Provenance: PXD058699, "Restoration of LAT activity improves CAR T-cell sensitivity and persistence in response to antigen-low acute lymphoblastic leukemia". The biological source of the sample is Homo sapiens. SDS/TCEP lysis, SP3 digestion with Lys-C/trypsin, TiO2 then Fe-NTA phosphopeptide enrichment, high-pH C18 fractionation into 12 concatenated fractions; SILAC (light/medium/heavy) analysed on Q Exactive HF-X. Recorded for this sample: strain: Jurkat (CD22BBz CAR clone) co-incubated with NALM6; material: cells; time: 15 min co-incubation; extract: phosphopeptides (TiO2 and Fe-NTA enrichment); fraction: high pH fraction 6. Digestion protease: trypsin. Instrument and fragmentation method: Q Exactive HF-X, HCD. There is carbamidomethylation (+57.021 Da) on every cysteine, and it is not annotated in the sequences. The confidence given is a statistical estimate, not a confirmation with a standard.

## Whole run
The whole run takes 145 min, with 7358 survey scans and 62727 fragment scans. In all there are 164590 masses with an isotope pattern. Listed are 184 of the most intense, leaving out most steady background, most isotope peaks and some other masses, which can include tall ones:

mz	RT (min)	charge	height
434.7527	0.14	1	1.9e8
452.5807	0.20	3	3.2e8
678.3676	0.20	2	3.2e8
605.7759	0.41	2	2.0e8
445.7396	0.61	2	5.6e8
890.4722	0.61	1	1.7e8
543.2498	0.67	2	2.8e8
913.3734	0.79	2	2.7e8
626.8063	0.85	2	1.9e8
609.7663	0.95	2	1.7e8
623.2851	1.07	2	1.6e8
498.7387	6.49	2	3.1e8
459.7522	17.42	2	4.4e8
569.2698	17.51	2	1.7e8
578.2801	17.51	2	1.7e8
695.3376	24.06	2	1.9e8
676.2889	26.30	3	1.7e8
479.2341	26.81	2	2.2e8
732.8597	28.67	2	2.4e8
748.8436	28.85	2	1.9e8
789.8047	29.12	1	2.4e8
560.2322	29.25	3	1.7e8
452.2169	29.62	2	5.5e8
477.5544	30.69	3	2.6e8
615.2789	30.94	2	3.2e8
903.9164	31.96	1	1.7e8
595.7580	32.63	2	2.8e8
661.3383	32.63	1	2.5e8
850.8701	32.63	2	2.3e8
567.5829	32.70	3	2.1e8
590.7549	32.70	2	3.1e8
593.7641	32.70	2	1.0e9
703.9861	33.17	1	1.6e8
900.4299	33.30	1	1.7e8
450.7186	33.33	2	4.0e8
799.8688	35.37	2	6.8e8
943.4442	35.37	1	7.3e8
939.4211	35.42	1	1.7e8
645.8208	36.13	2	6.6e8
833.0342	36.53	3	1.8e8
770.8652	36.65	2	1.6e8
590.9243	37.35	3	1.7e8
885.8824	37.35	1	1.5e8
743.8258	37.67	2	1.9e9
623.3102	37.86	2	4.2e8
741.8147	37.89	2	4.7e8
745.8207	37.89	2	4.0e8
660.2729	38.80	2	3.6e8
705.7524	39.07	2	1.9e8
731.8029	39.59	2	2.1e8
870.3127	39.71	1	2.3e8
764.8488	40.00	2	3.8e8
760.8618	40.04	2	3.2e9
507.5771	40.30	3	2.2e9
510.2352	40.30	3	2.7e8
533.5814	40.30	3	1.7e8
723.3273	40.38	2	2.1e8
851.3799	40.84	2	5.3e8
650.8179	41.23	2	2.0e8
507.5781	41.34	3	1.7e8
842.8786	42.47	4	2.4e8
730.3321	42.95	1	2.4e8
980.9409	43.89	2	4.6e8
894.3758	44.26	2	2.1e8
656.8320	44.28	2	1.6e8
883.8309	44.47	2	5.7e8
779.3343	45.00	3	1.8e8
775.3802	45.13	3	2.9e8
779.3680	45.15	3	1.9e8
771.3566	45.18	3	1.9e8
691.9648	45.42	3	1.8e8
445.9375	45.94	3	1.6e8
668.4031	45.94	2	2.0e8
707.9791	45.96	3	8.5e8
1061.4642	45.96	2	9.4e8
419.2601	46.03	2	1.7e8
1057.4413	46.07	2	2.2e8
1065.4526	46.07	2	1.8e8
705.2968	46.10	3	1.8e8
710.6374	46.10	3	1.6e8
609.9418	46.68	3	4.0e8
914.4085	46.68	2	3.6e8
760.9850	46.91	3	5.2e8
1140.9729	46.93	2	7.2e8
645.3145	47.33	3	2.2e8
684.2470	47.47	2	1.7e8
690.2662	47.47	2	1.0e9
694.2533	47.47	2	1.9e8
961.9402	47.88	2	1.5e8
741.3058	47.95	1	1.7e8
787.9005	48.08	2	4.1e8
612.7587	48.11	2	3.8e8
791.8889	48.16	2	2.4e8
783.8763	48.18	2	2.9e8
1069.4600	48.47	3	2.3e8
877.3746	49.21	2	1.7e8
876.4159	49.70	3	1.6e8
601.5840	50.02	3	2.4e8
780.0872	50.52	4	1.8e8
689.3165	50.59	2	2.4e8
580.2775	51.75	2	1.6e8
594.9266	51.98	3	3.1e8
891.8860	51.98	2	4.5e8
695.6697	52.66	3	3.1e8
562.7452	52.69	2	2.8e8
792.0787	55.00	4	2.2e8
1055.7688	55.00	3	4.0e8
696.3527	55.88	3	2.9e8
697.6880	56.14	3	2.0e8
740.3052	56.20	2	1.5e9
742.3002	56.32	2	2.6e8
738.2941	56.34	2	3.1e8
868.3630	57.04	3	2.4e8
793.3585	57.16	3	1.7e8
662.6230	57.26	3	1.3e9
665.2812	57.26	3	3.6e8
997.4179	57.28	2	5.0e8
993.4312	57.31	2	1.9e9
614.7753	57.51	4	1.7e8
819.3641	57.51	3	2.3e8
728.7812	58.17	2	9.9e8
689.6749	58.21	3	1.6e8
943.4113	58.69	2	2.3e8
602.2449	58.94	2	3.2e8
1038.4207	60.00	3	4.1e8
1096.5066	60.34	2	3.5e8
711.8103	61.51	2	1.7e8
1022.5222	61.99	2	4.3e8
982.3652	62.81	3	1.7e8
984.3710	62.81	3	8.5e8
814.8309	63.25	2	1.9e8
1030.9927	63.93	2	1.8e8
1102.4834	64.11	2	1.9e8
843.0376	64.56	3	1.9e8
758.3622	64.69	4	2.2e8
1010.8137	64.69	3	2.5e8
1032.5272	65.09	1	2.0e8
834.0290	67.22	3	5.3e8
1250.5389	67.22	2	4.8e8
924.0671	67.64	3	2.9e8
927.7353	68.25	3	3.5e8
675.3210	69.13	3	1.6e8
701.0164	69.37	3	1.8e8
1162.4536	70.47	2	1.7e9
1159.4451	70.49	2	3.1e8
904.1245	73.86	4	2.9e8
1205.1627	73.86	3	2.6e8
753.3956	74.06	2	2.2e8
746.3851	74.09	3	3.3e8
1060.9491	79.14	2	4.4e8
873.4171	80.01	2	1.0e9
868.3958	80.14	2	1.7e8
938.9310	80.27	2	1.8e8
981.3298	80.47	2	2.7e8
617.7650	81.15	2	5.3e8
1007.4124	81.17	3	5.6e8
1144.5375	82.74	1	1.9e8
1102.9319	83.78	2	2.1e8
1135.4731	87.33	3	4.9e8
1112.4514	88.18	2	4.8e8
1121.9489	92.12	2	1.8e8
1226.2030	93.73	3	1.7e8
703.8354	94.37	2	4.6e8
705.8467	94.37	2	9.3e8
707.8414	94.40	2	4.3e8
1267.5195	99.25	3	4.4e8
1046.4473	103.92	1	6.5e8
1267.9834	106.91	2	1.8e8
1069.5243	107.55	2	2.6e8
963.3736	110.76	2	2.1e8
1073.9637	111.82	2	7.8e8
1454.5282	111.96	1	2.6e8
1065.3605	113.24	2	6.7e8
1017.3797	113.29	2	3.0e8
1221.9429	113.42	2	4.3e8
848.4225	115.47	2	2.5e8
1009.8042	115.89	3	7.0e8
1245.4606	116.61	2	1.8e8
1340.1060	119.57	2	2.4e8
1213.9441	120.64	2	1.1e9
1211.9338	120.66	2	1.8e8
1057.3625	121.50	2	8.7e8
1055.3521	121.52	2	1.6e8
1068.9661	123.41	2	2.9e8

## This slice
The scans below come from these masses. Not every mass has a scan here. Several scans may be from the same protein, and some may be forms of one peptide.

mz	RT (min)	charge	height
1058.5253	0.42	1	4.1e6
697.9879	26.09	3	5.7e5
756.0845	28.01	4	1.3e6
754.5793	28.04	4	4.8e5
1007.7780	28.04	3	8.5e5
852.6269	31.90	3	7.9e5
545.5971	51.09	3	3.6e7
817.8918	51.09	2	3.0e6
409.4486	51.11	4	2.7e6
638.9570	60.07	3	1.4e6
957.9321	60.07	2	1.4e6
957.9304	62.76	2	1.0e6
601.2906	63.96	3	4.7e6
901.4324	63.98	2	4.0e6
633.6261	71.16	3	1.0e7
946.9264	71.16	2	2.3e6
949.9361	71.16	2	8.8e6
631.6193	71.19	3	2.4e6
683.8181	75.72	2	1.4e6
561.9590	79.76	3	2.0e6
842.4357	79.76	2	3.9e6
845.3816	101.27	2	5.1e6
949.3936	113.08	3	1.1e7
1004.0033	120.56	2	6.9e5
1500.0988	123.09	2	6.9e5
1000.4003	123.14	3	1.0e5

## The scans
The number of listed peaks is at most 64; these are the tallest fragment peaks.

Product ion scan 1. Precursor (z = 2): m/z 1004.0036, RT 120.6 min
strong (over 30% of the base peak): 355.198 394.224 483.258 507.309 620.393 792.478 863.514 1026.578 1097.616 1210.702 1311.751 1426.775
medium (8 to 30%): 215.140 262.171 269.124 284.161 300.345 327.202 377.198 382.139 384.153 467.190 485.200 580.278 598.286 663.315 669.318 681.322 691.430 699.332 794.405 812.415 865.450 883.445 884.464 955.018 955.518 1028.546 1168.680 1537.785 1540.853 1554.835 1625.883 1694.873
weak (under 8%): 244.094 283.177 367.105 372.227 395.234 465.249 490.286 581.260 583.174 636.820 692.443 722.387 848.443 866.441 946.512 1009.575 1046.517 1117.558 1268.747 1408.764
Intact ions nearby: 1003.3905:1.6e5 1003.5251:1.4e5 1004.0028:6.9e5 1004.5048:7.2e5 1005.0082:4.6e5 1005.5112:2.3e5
Matched peaks: 1097.62 is y10; 1026.58 is y9; 863.51 is y8; 1426.78 is y13; 1210.70 is y11; 394.22 is y3; 792.48 is y7; 507.31 is y4; 355.20 is b4-H3PO4; 620.39 is y5; 1311.75 is y12; 483.26 is b5-H3PO4; 598.29 is b6-H3PO4; 284.16 is b3-H3PO4; 215.14 is b2; 1554.84 is y14; 691.43 is y6; 812.42 is b8-H3PO4; 955.52 is precursor-H3PO4++ iso1; 699.33 is b7-H3PO4; 955.02 is precursor-H3PO4++; 377.20 is y3-NH3; 1625.88 is y15; 382.14 is b3; 262.17 is y2-H2O; 244.09 is int. QD; 367.11 is int. S[Phospho]AQ; 1408.76 is y13-H2O; 490.29 is y4-NH3; 1046.52 is b10-H3PO4; 1117.56 is b11-H3PO4
Peptide call: TIS[Phospho]AQDTLAYATALLNEK[Label:2H(4)]
Posterior probability: 0.95
Could also be: -
From: Ubiquitin carboxyl-terminal hydrolase 24 (USP24, Q9UPU5)

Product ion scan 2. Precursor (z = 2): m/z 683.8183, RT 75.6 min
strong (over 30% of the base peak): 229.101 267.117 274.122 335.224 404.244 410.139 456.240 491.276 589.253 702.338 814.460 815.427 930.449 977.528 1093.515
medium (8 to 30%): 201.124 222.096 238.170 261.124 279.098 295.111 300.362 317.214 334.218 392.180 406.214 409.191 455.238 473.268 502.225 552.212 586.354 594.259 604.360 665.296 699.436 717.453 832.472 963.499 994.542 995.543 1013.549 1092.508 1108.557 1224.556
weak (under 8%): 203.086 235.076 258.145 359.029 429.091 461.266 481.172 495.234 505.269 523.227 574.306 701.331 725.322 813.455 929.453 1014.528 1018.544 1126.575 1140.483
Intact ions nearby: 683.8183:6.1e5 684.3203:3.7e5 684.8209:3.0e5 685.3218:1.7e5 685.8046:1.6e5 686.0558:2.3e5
Matched peaks: 1093.52 is y9; 930.45 is y8; 267.12 is int. MY-CO; 335.22 is y3; 702.34 is y6; 274.12 is b3; 815.43 is y7; 410.14 is int. MYD; 491.28 is y5-H3PO4; 589.25 is y5; 404.24 is y4-H3PO4; 1224.56 is y10; 995.54 is y9-H3PO4; 832.47 is y8-H3PO4; 604.36 is y6-H3PO4; 552.21 is b5; 295.11 is int. MY; 502.23 is y4; 392.18 is int. YDI; 279.10 is int. YD; 717.45 is y7-H3PO4; 317.21 is y3-H2O; 201.12 is int. IS; 238.17 is y2; 665.30 is b6; 481.17 is int. AMYD; 523.23 is int. MYDI; 203.09 is int. AM; 1126.58 is y10-H3PO4; 505.27 is int. YDII
Peptide call: AAMYDIISS[Phospho]PSK[Label:2H(4)]
Posterior probability: 0.98
Could also be: -
From: Nipped-B-like protein (NIPBL, Q6KC79)

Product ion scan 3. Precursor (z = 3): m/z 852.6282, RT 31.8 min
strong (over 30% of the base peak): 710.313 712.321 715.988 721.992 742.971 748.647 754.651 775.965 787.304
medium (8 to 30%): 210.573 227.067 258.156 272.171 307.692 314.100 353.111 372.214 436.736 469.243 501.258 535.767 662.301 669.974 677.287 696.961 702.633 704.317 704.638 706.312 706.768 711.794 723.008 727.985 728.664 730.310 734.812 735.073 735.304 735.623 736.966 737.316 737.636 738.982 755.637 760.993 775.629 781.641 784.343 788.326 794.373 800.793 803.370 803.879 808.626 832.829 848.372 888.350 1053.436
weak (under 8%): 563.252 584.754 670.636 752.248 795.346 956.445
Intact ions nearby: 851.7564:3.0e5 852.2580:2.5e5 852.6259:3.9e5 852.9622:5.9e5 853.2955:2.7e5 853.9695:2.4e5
Matched peaks: 712.32 is b7-H3PO4; 258.16 is y4++; 272.17 is y2; 535.77 is y9-H3PO4++; 501.26 is y8++; 307.69 is y5++; 372.21 is y6++; 469.24 is b5-H3PO4; 436.74 is y7++; 584.75 is y9++
Peptide call: SS[Phospho]PSKENES[Phospho]S[Phospho]DS[Phospho]EEEVSRPR
Posterior probability: 0.20
Could also be: S[Phospho]S[Phospho]PS[Phospho]KENESSDS[Phospho]EEEVSRPR 0.15; SS[Phospho]PS[Phospho]KENES[Phospho]SDS[Phospho]EEEVSRPR 0.10; SSPS[Phospho]KENES[Phospho]S[Phospho]DS[Phospho]EEEVSRPR 0.10
From: Nipped-B-like protein (NIPBL, Q6KC79), if the peptide is right

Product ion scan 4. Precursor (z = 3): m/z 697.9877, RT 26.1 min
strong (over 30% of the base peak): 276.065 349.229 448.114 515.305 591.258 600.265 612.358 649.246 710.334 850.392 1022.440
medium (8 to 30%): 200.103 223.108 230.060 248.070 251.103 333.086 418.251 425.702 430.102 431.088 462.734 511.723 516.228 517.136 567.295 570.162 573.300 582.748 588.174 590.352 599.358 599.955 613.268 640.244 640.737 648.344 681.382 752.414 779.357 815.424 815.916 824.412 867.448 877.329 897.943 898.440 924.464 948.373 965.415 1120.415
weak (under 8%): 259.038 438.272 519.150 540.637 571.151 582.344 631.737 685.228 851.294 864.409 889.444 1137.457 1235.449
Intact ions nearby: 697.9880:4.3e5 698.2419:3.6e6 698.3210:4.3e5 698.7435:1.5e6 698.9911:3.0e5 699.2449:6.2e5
Matched peaks: no assignments
Peptide call: unknown

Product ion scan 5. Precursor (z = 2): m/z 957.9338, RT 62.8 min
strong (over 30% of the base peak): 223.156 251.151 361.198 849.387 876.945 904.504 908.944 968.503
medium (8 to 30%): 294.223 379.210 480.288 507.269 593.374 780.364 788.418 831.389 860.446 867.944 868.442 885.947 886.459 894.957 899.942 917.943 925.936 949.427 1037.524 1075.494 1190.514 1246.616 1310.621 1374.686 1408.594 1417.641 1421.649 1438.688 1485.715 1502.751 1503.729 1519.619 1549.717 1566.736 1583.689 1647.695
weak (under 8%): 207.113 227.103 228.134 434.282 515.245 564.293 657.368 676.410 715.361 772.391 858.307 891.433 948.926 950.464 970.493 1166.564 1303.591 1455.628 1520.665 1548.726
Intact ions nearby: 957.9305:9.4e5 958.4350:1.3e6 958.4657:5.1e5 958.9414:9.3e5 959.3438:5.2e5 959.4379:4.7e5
Matched peaks: 251.15 is b2; 908.94 is precursor-H3PO4++; 223.16 is a2; 361.20 is b3-H2O; 904.50 is y8-CH4SO; 968.50 is y8; 849.39 is b8-H3PO4; 480.29 is y4; 925.94 is precursor-CH4SO++; 294.22 is y2; 593.37 is y5; 379.21 is b3; 1647.70 is y14-NH3; 1566.74 is y14-H3PO4; 507.27 is b4; 949.43 is precursor-NH3++; 1310.62 is y12-H3PO4; 1037.52 is y9-H3PO4; 1438.69 is y13-H3PO4; 1519.62 is y13-NH3; 780.36 is b7; 1408.59 is y12; 564.29 is b5; 948.93 is precursor-H2O++; 676.41 is y6-CH4SO; 1166.56 is y10-H3PO4
Peptide call: HLQQGSES[Phospho]PMM[Oxidation]IGELR[Label:13C(6)]
Posterior probability: 0.60
Could also be: HLQQGSES[Phospho]PM[Oxidation]MIGELR[Label:13C(6)] 0.40
From: Ubiquitin carboxyl-terminal hydrolase 24 (USP24, Q9UPU5)

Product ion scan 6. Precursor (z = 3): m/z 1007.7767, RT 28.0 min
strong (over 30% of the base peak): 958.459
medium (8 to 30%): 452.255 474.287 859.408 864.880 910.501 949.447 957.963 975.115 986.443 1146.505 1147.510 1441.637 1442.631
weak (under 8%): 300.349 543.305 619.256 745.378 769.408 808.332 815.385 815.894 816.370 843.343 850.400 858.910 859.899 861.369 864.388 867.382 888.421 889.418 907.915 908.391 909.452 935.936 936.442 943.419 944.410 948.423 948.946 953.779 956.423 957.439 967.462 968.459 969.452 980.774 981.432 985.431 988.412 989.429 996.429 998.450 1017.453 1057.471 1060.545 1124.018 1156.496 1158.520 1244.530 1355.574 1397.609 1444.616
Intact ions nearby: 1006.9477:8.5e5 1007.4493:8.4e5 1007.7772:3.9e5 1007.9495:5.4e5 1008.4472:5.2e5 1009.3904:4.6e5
Matched peaks: 452.26 is y4; 986.44 is precursor-CH4SO+++; 975.12 is precursor-H3PO4+++; 843.34 is y7; 745.38 is y7-H3PO4; 1017.45 is y18++; 1060.55 is y10-H3PO4; 1156.50 is b11; 1444.62 is b14; 1158.52 is y10; 988.41 is b9; 956.42 is y8; 619.26 is y5; 1057.47 is y9; 968.46 is y18-H3PO4++; 1124.02 is y21-H3PO4++; 1397.61 is y12-NH3
Peptide call: LSQNSM[Oxidation]HSSPASSNYQQTTISHS[Phospho]PSSR[Label:13C(6)]
Posterior probability: 0.85
Could also be: -
From: Nipped-B-like protein (NIPBL, Q6KC79)

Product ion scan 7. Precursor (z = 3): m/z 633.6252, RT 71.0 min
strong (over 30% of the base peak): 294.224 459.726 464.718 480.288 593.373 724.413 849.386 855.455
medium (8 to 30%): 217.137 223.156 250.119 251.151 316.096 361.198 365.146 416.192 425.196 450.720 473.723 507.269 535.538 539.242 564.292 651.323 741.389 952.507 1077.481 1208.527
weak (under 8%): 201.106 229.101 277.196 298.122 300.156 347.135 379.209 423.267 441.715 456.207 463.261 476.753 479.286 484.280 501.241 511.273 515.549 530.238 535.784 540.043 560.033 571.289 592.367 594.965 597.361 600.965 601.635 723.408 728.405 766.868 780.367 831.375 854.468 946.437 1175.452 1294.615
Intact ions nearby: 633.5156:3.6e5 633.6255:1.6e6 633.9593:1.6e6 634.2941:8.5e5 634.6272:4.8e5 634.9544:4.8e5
Matched peaks: 480.29 is y4; 724.41 is y6; 593.37 is y5; 849.39 is b8-H3PO4; 294.22 is y2; 855.46 is y7; 473.72 is b9-H3PO4++; 1077.48 is b10-H3PO4; 564.29 is b5; 425.20 is b8-H3PO4++; 251.15 is b2; 651.32 is b6; 539.24 is b10-H3PO4++; 361.20 is b3-H2O; 952.51 is y8; 1208.53 is b11-H3PO4; 507.27 is b4; 223.16 is a2; 780.37 is b7; 379.21 is b3; 511.27 is y9-H3PO4++; 201.11 is int. PM-CO; 423.27 is y3; 1175.45 is b10; 277.20 is y2-NH3; 600.97 is precursor-H3PO4+++; 476.75 is y8++; 229.10 is int. PM; 946.44 is b9-H3PO4; 300.16 is int. IGE; 1294.62 is y12-H3PO4; 463.26 is y4-NH3
Peptide call: HLQQGSES[Phospho]PMMIGELR[Label:13C(6)]
Posterior probability: 0.99
Could also be: -
From: Ubiquitin carboxyl-terminal hydrolase 24 (USP24, Q9UPU5)

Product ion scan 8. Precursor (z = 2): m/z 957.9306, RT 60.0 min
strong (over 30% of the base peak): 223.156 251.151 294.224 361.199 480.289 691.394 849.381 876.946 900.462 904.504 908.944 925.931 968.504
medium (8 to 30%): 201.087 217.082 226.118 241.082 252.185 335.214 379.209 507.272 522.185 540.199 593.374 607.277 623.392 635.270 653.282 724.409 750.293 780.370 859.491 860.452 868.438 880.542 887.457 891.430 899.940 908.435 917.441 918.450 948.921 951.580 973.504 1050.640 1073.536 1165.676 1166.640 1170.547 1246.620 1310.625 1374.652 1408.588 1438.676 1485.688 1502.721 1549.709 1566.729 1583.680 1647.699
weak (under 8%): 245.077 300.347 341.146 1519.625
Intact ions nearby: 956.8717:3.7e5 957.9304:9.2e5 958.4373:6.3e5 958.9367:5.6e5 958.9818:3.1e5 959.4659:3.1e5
Against scan 7, the neutral mass is about 15.99 Da heavier. Recurring here: that scan's b2, b3, b4, b7, y2, y4, y5 and y6. Moved by the same mass: that scan's y8 to 968.50.
Matched peaks: 908.94 is precursor-H3PO4++; 251.15 is b2; 223.16 is a2; 849.38 is b8-H3PO4; 904.50 is y8-CH4SO; 361.20 is b3-H2O; 968.50 is y8; 480.29 is y4; 294.22 is y2; 925.93 is precursor-CH4SO++; 507.27 is b4; 1566.73 is y14-H3PO4; 1647.70 is y14-NH3; 1310.63 is y12-H3PO4; 379.21 is b3; 593.37 is y5; 1408.59 is y12; 780.37 is b7; 217.08 is int. SE; 948.92 is precursor-H2O++; 1438.68 is y13-H3PO4; 724.41 is y6; 1519.63 is y13-NH3
Peptide call: HLQQGSES[Phospho]PM[Oxidation]MIGELR[Label:13C(6)]
Posterior probability: 0.85
Could also be: HLQQGSES[Phospho]PMM[Oxidation]IGELR[Label:13C(6)] 0.15
From: Ubiquitin carboxyl-terminal hydrolase 24 (USP24, Q9UPU5)

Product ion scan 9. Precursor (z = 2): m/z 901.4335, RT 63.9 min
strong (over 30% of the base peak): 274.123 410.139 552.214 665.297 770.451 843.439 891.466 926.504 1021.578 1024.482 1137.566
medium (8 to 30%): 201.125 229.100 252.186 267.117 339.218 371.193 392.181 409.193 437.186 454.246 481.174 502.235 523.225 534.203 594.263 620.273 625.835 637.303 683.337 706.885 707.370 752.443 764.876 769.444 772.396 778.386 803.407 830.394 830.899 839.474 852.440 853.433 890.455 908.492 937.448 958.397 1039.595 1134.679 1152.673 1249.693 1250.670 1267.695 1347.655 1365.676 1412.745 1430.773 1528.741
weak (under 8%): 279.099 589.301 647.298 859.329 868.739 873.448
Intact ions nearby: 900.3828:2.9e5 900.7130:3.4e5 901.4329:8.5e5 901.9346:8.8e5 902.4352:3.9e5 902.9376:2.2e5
Compared with scan 2, the neutral mass is about 435.23 Da heavier. The peaks in common include that scan's b3, b5 and b6. Moved by the same mass: scan 2's y3 to 770.45 (y7 here), y4 to 937.45 (y8 here), y5 to 1024.48 (y9 here), y6 to 1137.57 (y10 here), y8 to 1365.68 (y12 here).
Matched peaks: 770.45 is y7; 926.50 is y9-H3PO4; 552.21 is b5; 274.12 is b3; 665.30 is b6; 1024.48 is y9; 410.14 is int. MYD; 1137.57 is y10; 839.47 is y8-H3PO4; 1039.60 is y10-H3PO4; 1365.68 is y12; 339.22 is y3; 852.44 is precursor-H3PO4++; 454.25 is y4; 637.30 is a6; 1267.70 is y12-H3PO4; 778.39 is b7; 764.88 is y13++; 830.90 is y14++ iso1; 481.17 is int. AMYD; 534.20 is b5-H2O; 683.34 is y12++; 937.45 is y8; 1430.77 is y13-H3PO4; 409.19 is a4; 830.39 is y14++; 437.19 is b4; 1528.74 is y13; 392.18 is int. YDI; 252.19 is y2; 752.44 is y7-H2O; 523.23 is int. MYDI; 1152.67 is y11-H3PO4; 625.84 is y11++; 201.13 is int. IS; 279.10 is int. YD
Peptide call: AAMYDIISS[Phospho]PSK[Label:2H(4)]DSTK[Label:2H(4)]
Posterior probability: 0.99
Could also be: -
From: Nipped-B-like protein (NIPBL, Q6KC79)

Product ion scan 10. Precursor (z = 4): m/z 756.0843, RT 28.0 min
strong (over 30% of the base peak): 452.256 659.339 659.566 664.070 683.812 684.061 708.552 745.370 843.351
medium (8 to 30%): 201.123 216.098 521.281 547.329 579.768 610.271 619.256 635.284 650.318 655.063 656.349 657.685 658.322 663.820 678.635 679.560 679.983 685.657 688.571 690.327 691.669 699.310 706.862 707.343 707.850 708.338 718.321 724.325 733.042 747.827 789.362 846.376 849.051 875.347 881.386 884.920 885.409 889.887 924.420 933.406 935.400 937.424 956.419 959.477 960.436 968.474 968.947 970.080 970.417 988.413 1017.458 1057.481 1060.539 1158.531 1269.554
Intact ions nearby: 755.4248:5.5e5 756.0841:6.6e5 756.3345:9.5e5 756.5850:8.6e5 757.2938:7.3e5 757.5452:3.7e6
Same neutral mass as scan 6, in a different charge state and at about the same time. Shared peaks include that scan's b9, y4, y5, y7, y8, y9, y10 and y18++.
Matched peaks: 452.26 is y4; 843.35 is y7; 745.37 is y7-H3PO4; 970.42 is b9-H2O; 201.12 is b2; 988.41 is b9; 933.41 is y16++; 699.31 is y12-NH3++; 968.95 is y17++; 968.47 is y18-H3PO4++; 1017.46 is y18++; 956.42 is y8; 1158.53 is y10; 521.28 is y5-H3PO4; 1057.48 is y9; 579.77 is y10++; 789.36 is y13++; 881.39 is y15-NH3++; 619.26 is y5; 970.08 is y26+++; 1060.54 is y10-H3PO4; 846.38 is y14++; 1269.55 is y11-NH3; 635.28 is y11-NH3++; 889.89 is y15++; 924.42 is y16-H2O++; 678.64 is y18+++
Peptide call: LSQNSM[Oxidation]HSSPASSNYQQTTISHS[Phospho]PSSR[Label:13C(6)]
Posterior probability: 0.98
Could also be: -
From: Nipped-B-like protein (NIPBL, Q6KC79)

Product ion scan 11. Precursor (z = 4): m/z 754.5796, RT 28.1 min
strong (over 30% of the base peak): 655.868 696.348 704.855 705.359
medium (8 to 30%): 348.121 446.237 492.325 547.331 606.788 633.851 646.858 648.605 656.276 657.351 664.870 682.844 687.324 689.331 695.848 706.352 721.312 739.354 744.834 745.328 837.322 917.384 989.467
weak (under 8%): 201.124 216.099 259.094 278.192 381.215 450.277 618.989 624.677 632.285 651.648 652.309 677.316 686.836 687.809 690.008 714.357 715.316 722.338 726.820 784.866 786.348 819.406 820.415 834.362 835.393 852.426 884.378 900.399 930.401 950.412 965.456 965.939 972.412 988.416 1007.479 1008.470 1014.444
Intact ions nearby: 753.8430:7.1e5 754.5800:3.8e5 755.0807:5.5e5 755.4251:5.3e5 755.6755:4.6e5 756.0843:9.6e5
Against scan 10, this peptide measures about 6.02 Da lighter. Shared peaks include that scan's b2 and b9. Shifted by that mass, divided by the ion's charge: scan 10's y4 to 446.24, y7 to 837.32, y8 to 950.41, y13++ to 786.35, y16++ to 930.40.
Matched peaks: 446.24 is y4; 739.35 is y7-H3PO4; 837.32 is y7; 988.42 is b9; 930.40 is y16++; 1014.44 is y18++; 950.41 is y8; 852.43 is y8-H3PO4; 786.35 is y13++; 965.46 is y18-H3PO4++; 834.36 is y14-H2O++; 201.12 is b2
Peptide call: LSQNSM[Oxidation]HSSPASSNYQQTTISHS[Phospho]PSSR
Posterior probability: 0.80
Could also be: LSQNSM[Oxidation]HSSPASSNYQQTTIS[Phospho]HSPSSR 0.05
From: Nipped-B-like protein (NIPBL, Q6KC79)

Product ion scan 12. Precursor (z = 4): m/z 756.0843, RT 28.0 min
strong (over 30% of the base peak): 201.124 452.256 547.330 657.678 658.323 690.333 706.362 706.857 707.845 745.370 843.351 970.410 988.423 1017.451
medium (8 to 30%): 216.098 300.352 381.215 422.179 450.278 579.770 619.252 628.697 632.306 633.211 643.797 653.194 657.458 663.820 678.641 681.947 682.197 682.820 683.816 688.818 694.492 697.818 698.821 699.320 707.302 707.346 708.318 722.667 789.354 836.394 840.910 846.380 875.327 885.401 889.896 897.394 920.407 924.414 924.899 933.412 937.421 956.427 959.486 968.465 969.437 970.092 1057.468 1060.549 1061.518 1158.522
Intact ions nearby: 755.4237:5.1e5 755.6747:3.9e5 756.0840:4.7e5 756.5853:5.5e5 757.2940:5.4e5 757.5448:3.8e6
Same precursor as scan 10 and at about the same time. Shared peaks include scan 10's y10++, y13++, y14++, y15++, y16++, y18++, y18+++ and y26+++.
Matched peaks: 452.26 is y4; 843.35 is y7; 745.37 is y7-H3PO4; 970.41 is b9-H2O; 658.32 is y6-H3PO4; 1017.45 is y18++; 988.42 is b9; 201.12 is b2; 968.47 is y18-H3PO4++; 970.09 is y26+++; 933.41 is y16++; 1060.55 is y10-H3PO4; 1158.52 is y10; 678.64 is y18+++; 789.35 is y13++; 924.41 is y16-H2O++; 699.32 is y12-NH3++; 643.80 is y11++; 216.10 is int. SQ; 698.82 is y12-H2O++; 889.90 is y15++; 1057.47 is y9; 959.49 is y9-H3PO4; 956.43 is y8; 579.77 is y10++; 924.90 is y16-NH3++; 422.18 is y7++; 619.25 is y5; 840.91 is y15-H3PO4++; 846.38 is y14++
Peptide call: LSQNSM[Oxidation]HSSPASSNYQQTTISHS[Phospho]PSSR[Label:13C(6)]
Posterior probability: 0.95
Could also be: -
From: Nipped-B-like protein (NIPBL, Q6KC79)

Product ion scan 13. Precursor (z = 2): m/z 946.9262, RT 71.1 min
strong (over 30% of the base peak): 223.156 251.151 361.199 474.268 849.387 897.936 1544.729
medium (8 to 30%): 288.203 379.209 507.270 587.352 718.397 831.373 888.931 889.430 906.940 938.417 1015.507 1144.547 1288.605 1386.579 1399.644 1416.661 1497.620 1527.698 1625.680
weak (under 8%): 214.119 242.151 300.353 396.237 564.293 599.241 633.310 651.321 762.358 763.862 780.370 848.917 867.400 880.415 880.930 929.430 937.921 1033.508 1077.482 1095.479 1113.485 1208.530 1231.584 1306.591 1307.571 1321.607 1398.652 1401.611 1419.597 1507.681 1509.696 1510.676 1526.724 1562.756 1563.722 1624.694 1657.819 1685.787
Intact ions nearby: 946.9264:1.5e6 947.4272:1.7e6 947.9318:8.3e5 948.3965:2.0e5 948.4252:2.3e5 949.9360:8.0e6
Against scan 7, this peptide measures about 6.02 Da lighter. Shared peaks include scan 7's b2, b3, b4, b5, b6 and b7. Moved by the same mass: that scan's y2 to 288.20, y4 to 474.27, y5 to 587.35, y6 to 718.40.
Matched peaks: 897.94 is precursor-H3PO4++; 251.15 is b2; 849.39 is b8-H3PO4; 223.16 is a2; 361.20 is b3-H2O; 474.27 is y4; 1544.73 is y14-H3PO4; 1288.61 is y12-H3PO4; 288.20 is y2; 1625.68 is y14-NH3; 587.35 is y5; 1416.66 is y13-H3PO4; 507.27 is b4; 379.21 is b3; 1497.62 is y13-NH3; 938.42 is precursor-NH3++; 1015.51 is y9-H3PO4; 718.40 is y6; 1144.55 is y10-H3PO4; 1386.58 is y12; 937.92 is precursor-H2O++; 1231.58 is y11-H3PO4; 1657.82 is y15-H3PO4; 564.29 is b5; 780.37 is b7; 1419.60 is b12; 762.36 is b7-H2O; 1208.53 is b11-H3PO4; 242.15 is int. LQ; 1624.69 is y14-H2O; 1113.49 is y9; 1507.68 is b14-H3PO4; 1321.61 is b12-H3PO4; 651.32 is b6; 633.31 is b6-H2O; 1077.48 is b10-H3PO4; 1095.48 is y9-H2O
Peptide call: HLQQGSES[Phospho]PMMIGELR
Posterior probability: 0.99
Could also be: -
From: Ubiquitin carboxyl-terminal hydrolase 24 (USP24, Q9UPU5)

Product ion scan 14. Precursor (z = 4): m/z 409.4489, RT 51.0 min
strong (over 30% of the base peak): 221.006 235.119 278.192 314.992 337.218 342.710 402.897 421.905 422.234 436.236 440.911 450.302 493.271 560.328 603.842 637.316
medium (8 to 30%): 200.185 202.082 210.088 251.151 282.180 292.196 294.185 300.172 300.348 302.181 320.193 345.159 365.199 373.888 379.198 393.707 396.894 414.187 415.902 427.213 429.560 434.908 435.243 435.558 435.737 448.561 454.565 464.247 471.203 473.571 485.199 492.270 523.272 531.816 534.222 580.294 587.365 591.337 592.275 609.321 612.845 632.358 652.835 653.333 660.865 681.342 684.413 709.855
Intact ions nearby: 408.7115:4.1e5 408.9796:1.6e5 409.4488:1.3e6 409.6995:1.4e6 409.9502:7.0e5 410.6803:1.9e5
Matched peaks: 342.71 is y5++; 337.22 is y2; 560.33 is y9-H3PO4++; 450.30 is y3; 603.84 is y10-H3PO4++; 454.57 is y11+++; 435.56 is y10+++; 473.57 is y12+++; 609.32 is y9++; 632.36 is y11-H3PO4++; 587.37 is y4; 294.19 is y4++; 653.33 is y10++ iso1; 660.87 is y12-H3PO4++; 652.84 is y10++; 684.41 is y5; 681.34 is y11++; 202.08 is int. SGG; 320.19 is y2-NH3; 531.82 is y8-H3PO4++; 534.22 is int. GFR[Label:13C(6)]S[Phospho]; 709.86 is y12++
Peptide call: ESGGSGFR[Label:13C(6)]S[Phospho]PHLWK[Label:2H(4)]
Posterior probability: 0.99
Could also be: -
From: Tyrosine-protein kinase ABL1 (ABL1, P00519)

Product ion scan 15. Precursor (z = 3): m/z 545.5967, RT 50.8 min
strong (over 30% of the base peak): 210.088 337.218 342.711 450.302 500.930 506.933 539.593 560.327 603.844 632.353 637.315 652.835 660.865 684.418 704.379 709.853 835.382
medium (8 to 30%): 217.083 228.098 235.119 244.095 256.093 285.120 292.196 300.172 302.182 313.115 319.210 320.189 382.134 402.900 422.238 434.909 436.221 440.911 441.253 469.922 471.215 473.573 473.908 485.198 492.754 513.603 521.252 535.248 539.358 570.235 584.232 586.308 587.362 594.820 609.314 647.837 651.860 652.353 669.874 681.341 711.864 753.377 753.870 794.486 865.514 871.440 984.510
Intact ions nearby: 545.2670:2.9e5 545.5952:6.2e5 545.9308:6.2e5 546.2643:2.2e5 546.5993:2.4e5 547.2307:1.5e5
Same neutral mass as scan 14, in a different charge state and at about the same time. The peaks in common include scan 14's y4, y5, y5++, y9++, y10++, y11++, y12++ and y12+++.
Matched peaks: 337.22 is y2; 660.87 is y12-H3PO4++; 560.33 is y9-H3PO4++; 603.84 is y10-H3PO4++; 709.85 is y12++; 342.71 is y5++; 450.30 is y3; 632.35 is y11-H3PO4++; 684.42 is y5; 539.59 is precursor-H2O+++; 652.84 is y10++; 704.38 is y13-H3PO4++; 609.31 is y9++; 235.12 is int. PH; 681.34 is y11++; 584.23 is b11-H2O++; 256.09 is b3-H2O; 313.12 is b4-H2O; 319.21 is y2-H2O; 320.19 is y2-NH3; 587.36 is y4; 753.38 is y13++; 300.17 is int. LW; 217.08 is b2; 473.91 is y12+++ iso1; 473.57 is y12+++
Peptide call: ESGGSGFR[Label:13C(6)]S[Phospho]PHLWK[Label:2H(4)]
Posterior probability: 0.99
Could also be: -
From: Tyrosine-protein kinase ABL1 (ABL1, P00519)

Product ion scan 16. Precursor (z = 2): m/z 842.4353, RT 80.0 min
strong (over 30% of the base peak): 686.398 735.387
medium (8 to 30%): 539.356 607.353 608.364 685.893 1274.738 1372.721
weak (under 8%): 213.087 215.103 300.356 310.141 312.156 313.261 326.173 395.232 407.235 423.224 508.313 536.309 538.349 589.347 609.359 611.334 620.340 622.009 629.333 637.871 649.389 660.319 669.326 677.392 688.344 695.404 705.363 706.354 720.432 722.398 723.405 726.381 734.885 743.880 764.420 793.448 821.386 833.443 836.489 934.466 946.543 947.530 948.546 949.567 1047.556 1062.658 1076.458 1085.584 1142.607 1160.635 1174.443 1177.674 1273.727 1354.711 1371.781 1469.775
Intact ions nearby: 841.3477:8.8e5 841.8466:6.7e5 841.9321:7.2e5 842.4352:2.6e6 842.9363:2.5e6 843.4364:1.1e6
Matched peaks: 686.40 is y12-H3PO4++; 735.39 is y12++; 539.36 is y4; 1274.74 is y11-H3PO4; 1372.72 is y11; 310.14 is int. PPD; 637.87 is y11-H3PO4++; 726.38 is y12-H2O++; 706.35 is y5; 423.22 is int. PPDI; 1371.78 is y12-H3PO4; 836.49 is y7-H3PO4; 949.57 is y8-H3PO4; 536.31 is int. PPDIL; 723.41 is y6-H3PO4; 215.10 is b2; 1047.56 is y8; 313.26 is y2; 934.47 is y7; 1160.64 is y9; 1469.78 is y12; 1062.66 is y9-H3PO4; 312.16 is b3; 793.45 is precursor-H3PO4++; 821.39 is y6; 326.17 is int. PDI; 213.09 is int. PD; 649.39 is int. PPDILL; 1177.67 is y10-H3PO4; 1354.71 is y11-H2O; 589.35 is y10-H3PO4++; 629.33 is y10-H2O++; 688.34 is y5-H2O
Peptide call: DVPPDILLDS[Phospho]PER[Label:13C(6)]K[Label:2H(4)]
Posterior probability: 0.99
Could also be: -
From: Nipped-B-like protein (NIPBL, Q6KC79)

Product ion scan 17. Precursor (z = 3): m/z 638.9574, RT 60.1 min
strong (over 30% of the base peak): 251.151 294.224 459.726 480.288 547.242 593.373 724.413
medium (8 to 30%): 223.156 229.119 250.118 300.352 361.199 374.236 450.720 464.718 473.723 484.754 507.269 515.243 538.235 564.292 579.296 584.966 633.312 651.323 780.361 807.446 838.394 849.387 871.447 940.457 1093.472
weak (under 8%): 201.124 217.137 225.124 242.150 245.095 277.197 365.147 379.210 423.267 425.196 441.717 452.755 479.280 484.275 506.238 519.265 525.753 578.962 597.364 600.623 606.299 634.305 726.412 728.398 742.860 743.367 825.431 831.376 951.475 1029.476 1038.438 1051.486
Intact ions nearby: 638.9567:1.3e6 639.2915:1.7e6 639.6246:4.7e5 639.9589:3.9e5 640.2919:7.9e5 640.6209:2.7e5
The same neutral mass as scan 8, in a different charge state and at about the same time. The peaks in common include scan 8's b2, b3, b4, b7, y2, y4, y5 and y6.
Matched peaks: 480.29 is y4; 724.41 is y6; 593.37 is y5; 547.24 is b10-H3PO4++; 294.22 is y2; 251.15 is b2; 473.72 is b9-H3PO4++; 849.39 is b8-H3PO4; 484.75 is y8++; 223.16 is a2; 807.45 is y7-CH4SO; 871.45 is y7; 651.32 is b6; 564.29 is b5; 361.20 is b3-H2O; 507.27 is b4; 633.31 is b6-H2O; 780.36 is b7; 1093.47 is b10-H3PO4; 519.27 is y9-H3PO4++; 379.21 is b3; 242.15 is int. LQ; 245.10 is int. PM[Oxidation]; 951.48 is y8-NH3; 606.30 is precursor-H3PO4+++; 423.27 is y3; 425.20 is b8-H3PO4++; 452.76 is y8-CH4SO++; 277.20 is y2-NH3
Peptide call: HLQQGSES[Phospho]PM[Oxidation]MIGELR[Label:13C(6)]
Posterior probability: 0.99
Could also be: -
From: Ubiquitin carboxyl-terminal hydrolase 24 (USP24, Q9UPU5)

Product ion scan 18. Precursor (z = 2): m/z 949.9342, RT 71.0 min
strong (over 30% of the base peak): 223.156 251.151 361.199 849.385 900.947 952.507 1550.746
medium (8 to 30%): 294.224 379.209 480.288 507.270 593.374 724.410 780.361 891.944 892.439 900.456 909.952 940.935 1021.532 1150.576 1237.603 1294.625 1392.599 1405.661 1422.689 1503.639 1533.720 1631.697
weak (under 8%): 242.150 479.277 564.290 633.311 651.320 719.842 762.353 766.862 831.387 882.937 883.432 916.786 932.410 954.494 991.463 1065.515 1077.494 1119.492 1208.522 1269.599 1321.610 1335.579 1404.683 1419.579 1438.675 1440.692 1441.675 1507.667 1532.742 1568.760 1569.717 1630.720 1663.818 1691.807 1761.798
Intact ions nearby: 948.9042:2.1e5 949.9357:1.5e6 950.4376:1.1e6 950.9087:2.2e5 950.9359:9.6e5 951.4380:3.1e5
The same neutral mass as scan 7, in a different charge state and at about the same time. The peaks in common include scan 7's b5, b6, b7, y2, y4, y5, y6 and y8.
Matched peaks: 900.95 is precursor-H3PO4++; 251.15 is b2; 952.51 is y8; 223.16 is a2; 361.20 is b3-H2O; 1550.75 is y14-H3PO4; 849.39 is b8-H3PO4; 480.29 is y4; 1294.63 is y12-H3PO4; 294.22 is y2; 593.37 is y5; 1631.70 is y14-NH3; 1422.69 is y13-H3PO4; 507.27 is b4; 379.21 is b3; 1503.64 is y13-NH3; 724.41 is y6; 940.94 is precursor-H2O++; 1392.60 is y12; 1021.53 is y9-H3PO4; 1237.60 is y11-H3PO4; 780.36 is b7; 1150.58 is y10-H3PO4; 1663.82 is y15-H3PO4; 1321.61 is b12-H3PO4; 1119.49 is y9; 1630.72 is y14-H2O; 1208.52 is b11-H3PO4; 564.29 is b5; 242.15 is int. LQ; 651.32 is b6; 762.35 is b7-H2O; 1419.58 is b12; 1335.58 is y11; 1761.80 is y15; 479.28 is a4; 1507.67 is b14-H3PO4; 633.31 is b6-H2O
Peptide call: HLQQGSES[Phospho]PMMIGELR[Label:13C(6)]
Posterior probability: 0.99
Could also be: -
From: Ubiquitin carboxyl-terminal hydrolase 24 (USP24, Q9UPU5)

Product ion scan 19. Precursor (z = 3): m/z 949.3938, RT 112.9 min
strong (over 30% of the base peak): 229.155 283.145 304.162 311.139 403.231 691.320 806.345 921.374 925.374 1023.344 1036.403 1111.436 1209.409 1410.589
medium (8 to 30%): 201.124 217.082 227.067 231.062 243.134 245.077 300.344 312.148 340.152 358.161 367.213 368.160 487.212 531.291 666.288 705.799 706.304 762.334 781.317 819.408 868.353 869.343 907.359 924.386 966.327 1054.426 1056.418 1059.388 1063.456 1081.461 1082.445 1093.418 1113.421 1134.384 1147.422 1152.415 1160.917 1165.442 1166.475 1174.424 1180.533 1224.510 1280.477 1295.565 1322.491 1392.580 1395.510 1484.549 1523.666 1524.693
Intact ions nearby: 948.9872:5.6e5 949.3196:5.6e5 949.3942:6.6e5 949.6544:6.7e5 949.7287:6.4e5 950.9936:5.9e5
Matched peaks: no assignments
Peptide call: no confident match

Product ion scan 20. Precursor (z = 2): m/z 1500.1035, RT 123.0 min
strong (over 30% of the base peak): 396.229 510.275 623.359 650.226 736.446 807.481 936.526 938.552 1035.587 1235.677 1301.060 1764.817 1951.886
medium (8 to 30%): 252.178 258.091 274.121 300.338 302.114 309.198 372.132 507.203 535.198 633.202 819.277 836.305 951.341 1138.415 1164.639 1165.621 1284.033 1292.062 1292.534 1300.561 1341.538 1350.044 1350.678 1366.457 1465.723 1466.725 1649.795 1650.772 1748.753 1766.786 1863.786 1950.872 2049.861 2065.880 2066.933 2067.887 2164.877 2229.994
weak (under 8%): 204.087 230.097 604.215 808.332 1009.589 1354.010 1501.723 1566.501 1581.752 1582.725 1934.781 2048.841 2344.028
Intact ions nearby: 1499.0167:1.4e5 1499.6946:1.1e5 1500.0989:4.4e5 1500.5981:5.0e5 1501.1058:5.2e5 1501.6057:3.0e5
Matched peaks: 623.36 is y6; 650.23 is int. PCNYD; 936.53 is y9; 807.48 is y8; 1951.89 is y18-H3PO4 iso1; 510.28 is y5; 736.45 is y7; 1235.68 is y12; 1764.82 is y17-H3PO4; 396.23 is y4; 1035.59 is y10; 372.13 is int. PCN; 258.09 is int. PC; 1164.64 is y11; 535.20 is int. PCNY; 1950.87 is y18-H3PO4; 1466.73 is y14 iso1; 2049.86 is y18 iso1; 951.34 is b7; 2065.88 is y19-H3PO4; 1350.68 is y13; 836.31 is b6; 819.28 is b6-NH3; 1465.72 is y14; 309.20 is y3; 302.11 is b2; 274.12 is a2; 1649.80 is y16-H3PO4; 1300.56 is y23-H3PO4++; 252.18 is y2; 2048.84 is y18; 230.10 is int. PC-CO
Peptide call: DWPCNYDWDS[Phospho]DDDAEVEAILNSGAR[Label:13C(6)]
Posterior probability: 0.90
Could also be: -
From: Melanoma-associated antigen H1 (MAGEH1, Q9H213)

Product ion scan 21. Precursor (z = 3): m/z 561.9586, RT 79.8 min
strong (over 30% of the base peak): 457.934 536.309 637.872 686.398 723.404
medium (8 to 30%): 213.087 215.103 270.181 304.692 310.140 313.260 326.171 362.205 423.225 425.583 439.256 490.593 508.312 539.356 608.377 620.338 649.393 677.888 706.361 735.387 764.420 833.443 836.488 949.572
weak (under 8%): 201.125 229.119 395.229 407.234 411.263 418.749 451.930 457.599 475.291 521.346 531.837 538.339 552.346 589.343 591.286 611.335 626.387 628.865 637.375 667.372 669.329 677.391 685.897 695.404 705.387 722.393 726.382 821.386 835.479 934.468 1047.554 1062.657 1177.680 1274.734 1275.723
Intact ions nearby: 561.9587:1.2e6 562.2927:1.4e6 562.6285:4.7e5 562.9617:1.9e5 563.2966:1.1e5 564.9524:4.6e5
Same neutral mass as scan 16, in a different charge state and at about the same time. Recurring here: scan 16's b2, y2, y4, y5, y6, y7, y8 and y12++.
Matched peaks: 686.40 is y12-H3PO4++; 637.87 is y11-H3PO4++; 723.40 is y6-H3PO4; 536.31 is int. PPDIL; 423.23 is int. PPDI; 539.36 is y4; 836.49 is y7-H3PO4; 326.17 is int. PDI; 213.09 is int. PD; 735.39 is y12++; 608.38 is y5-H3PO4; 949.57 is y8-H3PO4; 310.14 is int. PPD; 304.69 is y5-H3PO4++; 215.10 is b2; 439.26 is int. PDIL; 270.18 is y4++; 490.59 is y12+++; 362.21 is y6-H3PO4++; 706.36 is y5; 313.26 is y2; 649.39 is int. PPDILL; 589.34 is y10-H3PO4++; 934.47 is y7; 1274.73 is y11-H3PO4; 1062.66 is y9-H3PO4; 1177.68 is y10-H3PO4; 726.38 is y12-H2O++; 1047.55 is y8; 821.39 is y6; 229.12 is int. DI; 418.75 is y7-H3PO4++; 667.37 is int. PDILLD; 201.13 is int. DI-CO; 531.84 is y9-H3PO4++; 521.35 is y4-H2O; 475.29 is y8-H3PO4++
Peptide call: DVPPDILLDS[Phospho]PER[Label:13C(6)]K[Label:2H(4)]
Posterior probability: 0.99
Could also be: -
From: Nipped-B-like protein (NIPBL, Q6KC79)

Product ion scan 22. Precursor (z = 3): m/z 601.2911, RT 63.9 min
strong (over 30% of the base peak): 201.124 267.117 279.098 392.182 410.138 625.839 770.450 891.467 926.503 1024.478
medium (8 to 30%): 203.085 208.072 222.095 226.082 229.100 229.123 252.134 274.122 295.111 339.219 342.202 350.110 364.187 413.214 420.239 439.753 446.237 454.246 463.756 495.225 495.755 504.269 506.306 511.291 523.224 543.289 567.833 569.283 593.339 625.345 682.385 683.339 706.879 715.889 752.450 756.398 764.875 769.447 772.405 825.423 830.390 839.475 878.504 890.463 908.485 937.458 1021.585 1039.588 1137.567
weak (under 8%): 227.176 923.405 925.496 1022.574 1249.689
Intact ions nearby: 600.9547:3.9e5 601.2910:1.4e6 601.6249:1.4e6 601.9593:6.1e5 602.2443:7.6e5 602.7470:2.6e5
The same neutral mass as scan 9, in a different charge state and at about the same time. Shared peaks include scan 9's y7, y8, y9, y10, y11++, y12++, y13++ and y14++.
Matched peaks: 410.14 is int. MYD; 770.45 is y7; 926.50 is y9-H3PO4; 392.18 is int. YDI; 1024.48 is y9; 625.84 is y11++; 764.88 is y13++; 683.34 is y12++; 420.24 is y8-H3PO4++; 1137.57 is y10; 339.22 is y3; 839.48 is y8-H3PO4; 454.25 is y4; 463.76 is y9-H3PO4++; 569.28 is y10++; 274.12 is b3; 523.22 is int. MYDI; 1039.59 is y10-H3PO4; 715.89 is y13-H3PO4++; 342.20 is int. DII; 830.39 is y14++; 937.46 is y8; 752.45 is y7-H2O
Peptide call: AAMYDIISS[Phospho]PSK[Label:2H(4)]DSTK[Label:2H(4)]
Posterior probability: 0.98
Could also be: -
From: Nipped-B-like protein (NIPBL, Q6KC79)

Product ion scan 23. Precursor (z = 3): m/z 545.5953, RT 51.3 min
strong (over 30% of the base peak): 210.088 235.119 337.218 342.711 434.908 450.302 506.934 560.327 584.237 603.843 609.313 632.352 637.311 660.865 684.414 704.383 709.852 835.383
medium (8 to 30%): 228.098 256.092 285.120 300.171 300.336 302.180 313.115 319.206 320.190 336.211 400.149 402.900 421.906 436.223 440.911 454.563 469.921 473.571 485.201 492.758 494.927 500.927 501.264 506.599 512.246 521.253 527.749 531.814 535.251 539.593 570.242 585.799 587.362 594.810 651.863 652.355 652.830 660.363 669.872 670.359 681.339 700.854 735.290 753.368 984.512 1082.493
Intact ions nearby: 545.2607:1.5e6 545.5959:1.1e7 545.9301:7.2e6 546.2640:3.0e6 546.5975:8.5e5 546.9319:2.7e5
The same neutral mass as scan 14, in a different charge state and at about the same time. The peaks in common include that scan's y5, y5++, y9++, y10++, y11++, y11+++, y12++ and y12+++.
Matched peaks: 337.22 is y2; 660.87 is y12-H3PO4++; 709.85 is y12++; 560.33 is y9-H3PO4++; 603.84 is y10-H3PO4++; 342.71 is y5++; 632.35 is y11-H3PO4++; 684.41 is y5; 584.24 is b11-H2O++; 450.30 is y3; 609.31 is y9++; 235.12 is int. PH; 704.38 is y13-H3PO4++; 539.59 is precursor-H2O+++; 681.34 is y11++; 652.83 is y10++; 313.12 is b4-H2O; 256.09 is b3-H2O; 473.57 is y12+++; 319.21 is y2-H2O; 300.17 is int. LW; 400.15 is b5-H2O; 753.37 is y13++; 587.36 is y4; 700.85 is y12-H2O++; 454.56 is y11+++; 320.19 is y2-NH3; 531.81 is y8-H3PO4++
Peptide call: ESGGSGFR[Label:13C(6)]S[Phospho]PHLWK[Label:2H(4)]
Posterior probability: 0.99
Could also be: -
From: Tyrosine-protein kinase ABL1 (ABL1, P00519)

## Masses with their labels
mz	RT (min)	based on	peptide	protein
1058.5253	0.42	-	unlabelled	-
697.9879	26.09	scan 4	unlabelled	-
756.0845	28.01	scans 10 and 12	LSQNSM[Oxidation]HSSPASSNYQQTTISHS[Phospho]PSSR[Label:13C(6)]	NIPBL
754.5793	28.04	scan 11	LSQNSM[Oxidation]HSSPASSNYQQTTISHS[Phospho]PSSR (site uncertain)	NIPBL
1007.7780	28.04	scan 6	LSQNSM[Oxidation]HSSPASSNYQQTTISHS[Phospho]PSSR[Label:13C(6)]	NIPBL
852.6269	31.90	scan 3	SS[Phospho]PSKENES[Phospho]S[Phospho]DS[Phospho]EEEVSRPR (only a guess)	NIPBL, if the peptide is right
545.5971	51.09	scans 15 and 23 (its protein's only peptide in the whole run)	ESGGSGFR[Label:13C(6)]S[Phospho]PHLWK[Label:2H(4)]	ABL1 (rests on one peptide)
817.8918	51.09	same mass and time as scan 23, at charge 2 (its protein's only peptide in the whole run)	ESGGSGFR[Label:13C(6)]S[Phospho]PHLWK[Label:2H(4)]	ABL1 (rests on one peptide)
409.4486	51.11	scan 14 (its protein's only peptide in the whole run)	ESGGSGFR[Label:13C(6)]S[Phospho]PHLWK[Label:2H(4)]	ABL1 (rests on one peptide)
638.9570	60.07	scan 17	HLQQGSES[Phospho]PM[Oxidation]MIGELR[Label:13C(6)]	USP24
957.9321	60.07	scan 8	HLQQGSES[Phospho]PM[Oxidation]MIGELR[Label:13C(6)] (site uncertain)	USP24
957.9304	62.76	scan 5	HLQQGSES[Phospho]PMM[Oxidation]IGELR[Label:13C(6)] (site uncertain)	USP24
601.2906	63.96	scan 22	AAMYDIISS[Phospho]PSK[Label:2H(4)]DSTK[Label:2H(4)]	NIPBL
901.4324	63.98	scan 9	AAMYDIISS[Phospho]PSK[Label:2H(4)]DSTK[Label:2H(4)]	NIPBL
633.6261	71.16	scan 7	HLQQGSES[Phospho]PMMIGELR[Label:13C(6)]	USP24
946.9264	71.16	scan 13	HLQQGSES[Phospho]PMMIGELR	USP24
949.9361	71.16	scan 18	HLQQGSES[Phospho]PMMIGELR[Label:13C(6)]	USP24
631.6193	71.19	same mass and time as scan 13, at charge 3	HLQQGSES[Phospho]PMMIGELR	USP24
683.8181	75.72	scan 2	AAMYDIISS[Phospho]PSK[Label:2H(4)]	NIPBL
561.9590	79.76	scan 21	DVPPDILLDS[Phospho]PER[Label:13C(6)]K[Label:2H(4)]	NIPBL
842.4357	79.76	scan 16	DVPPDILLDS[Phospho]PER[Label:13C(6)]K[Label:2H(4)]	NIPBL
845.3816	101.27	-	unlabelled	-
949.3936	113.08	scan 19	unlabelled	-
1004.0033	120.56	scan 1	TIS[Phospho]AQDTLAYATALLNEK[Label:2H(4)]	USP24
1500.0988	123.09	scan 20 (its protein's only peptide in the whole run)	DWPCNYDWDS[Phospho]DDDAEVEAILNSGAR[Label:13C(6)]	MAGEH1 (rests on one peptide)
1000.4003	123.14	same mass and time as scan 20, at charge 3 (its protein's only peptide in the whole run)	DWPCNYDWDS[Phospho]DDDAEVEAILNSGAR[Label:13C(6)]	MAGEH1 (rests on one peptide)

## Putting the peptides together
- Scans 1, 5, 7, 8, 13, 17 and 18: 2 peptides of Ubiquitin carboxyl-terminal hydrolase 24 (USP24, Q9UPU5). These scans cover residues 2559-2576 and 2597-2612 of its 2620 residues.
- Scans 2, 6, 9, 10, 11, 12, 16, 21 and 22: 4 peptides of Nipped-B-like protein (NIPBL, Q6KC79). These scans cover residues 128-154, 309-322 and 342-357 of its 2804 residues. Scan 3 may belong here too.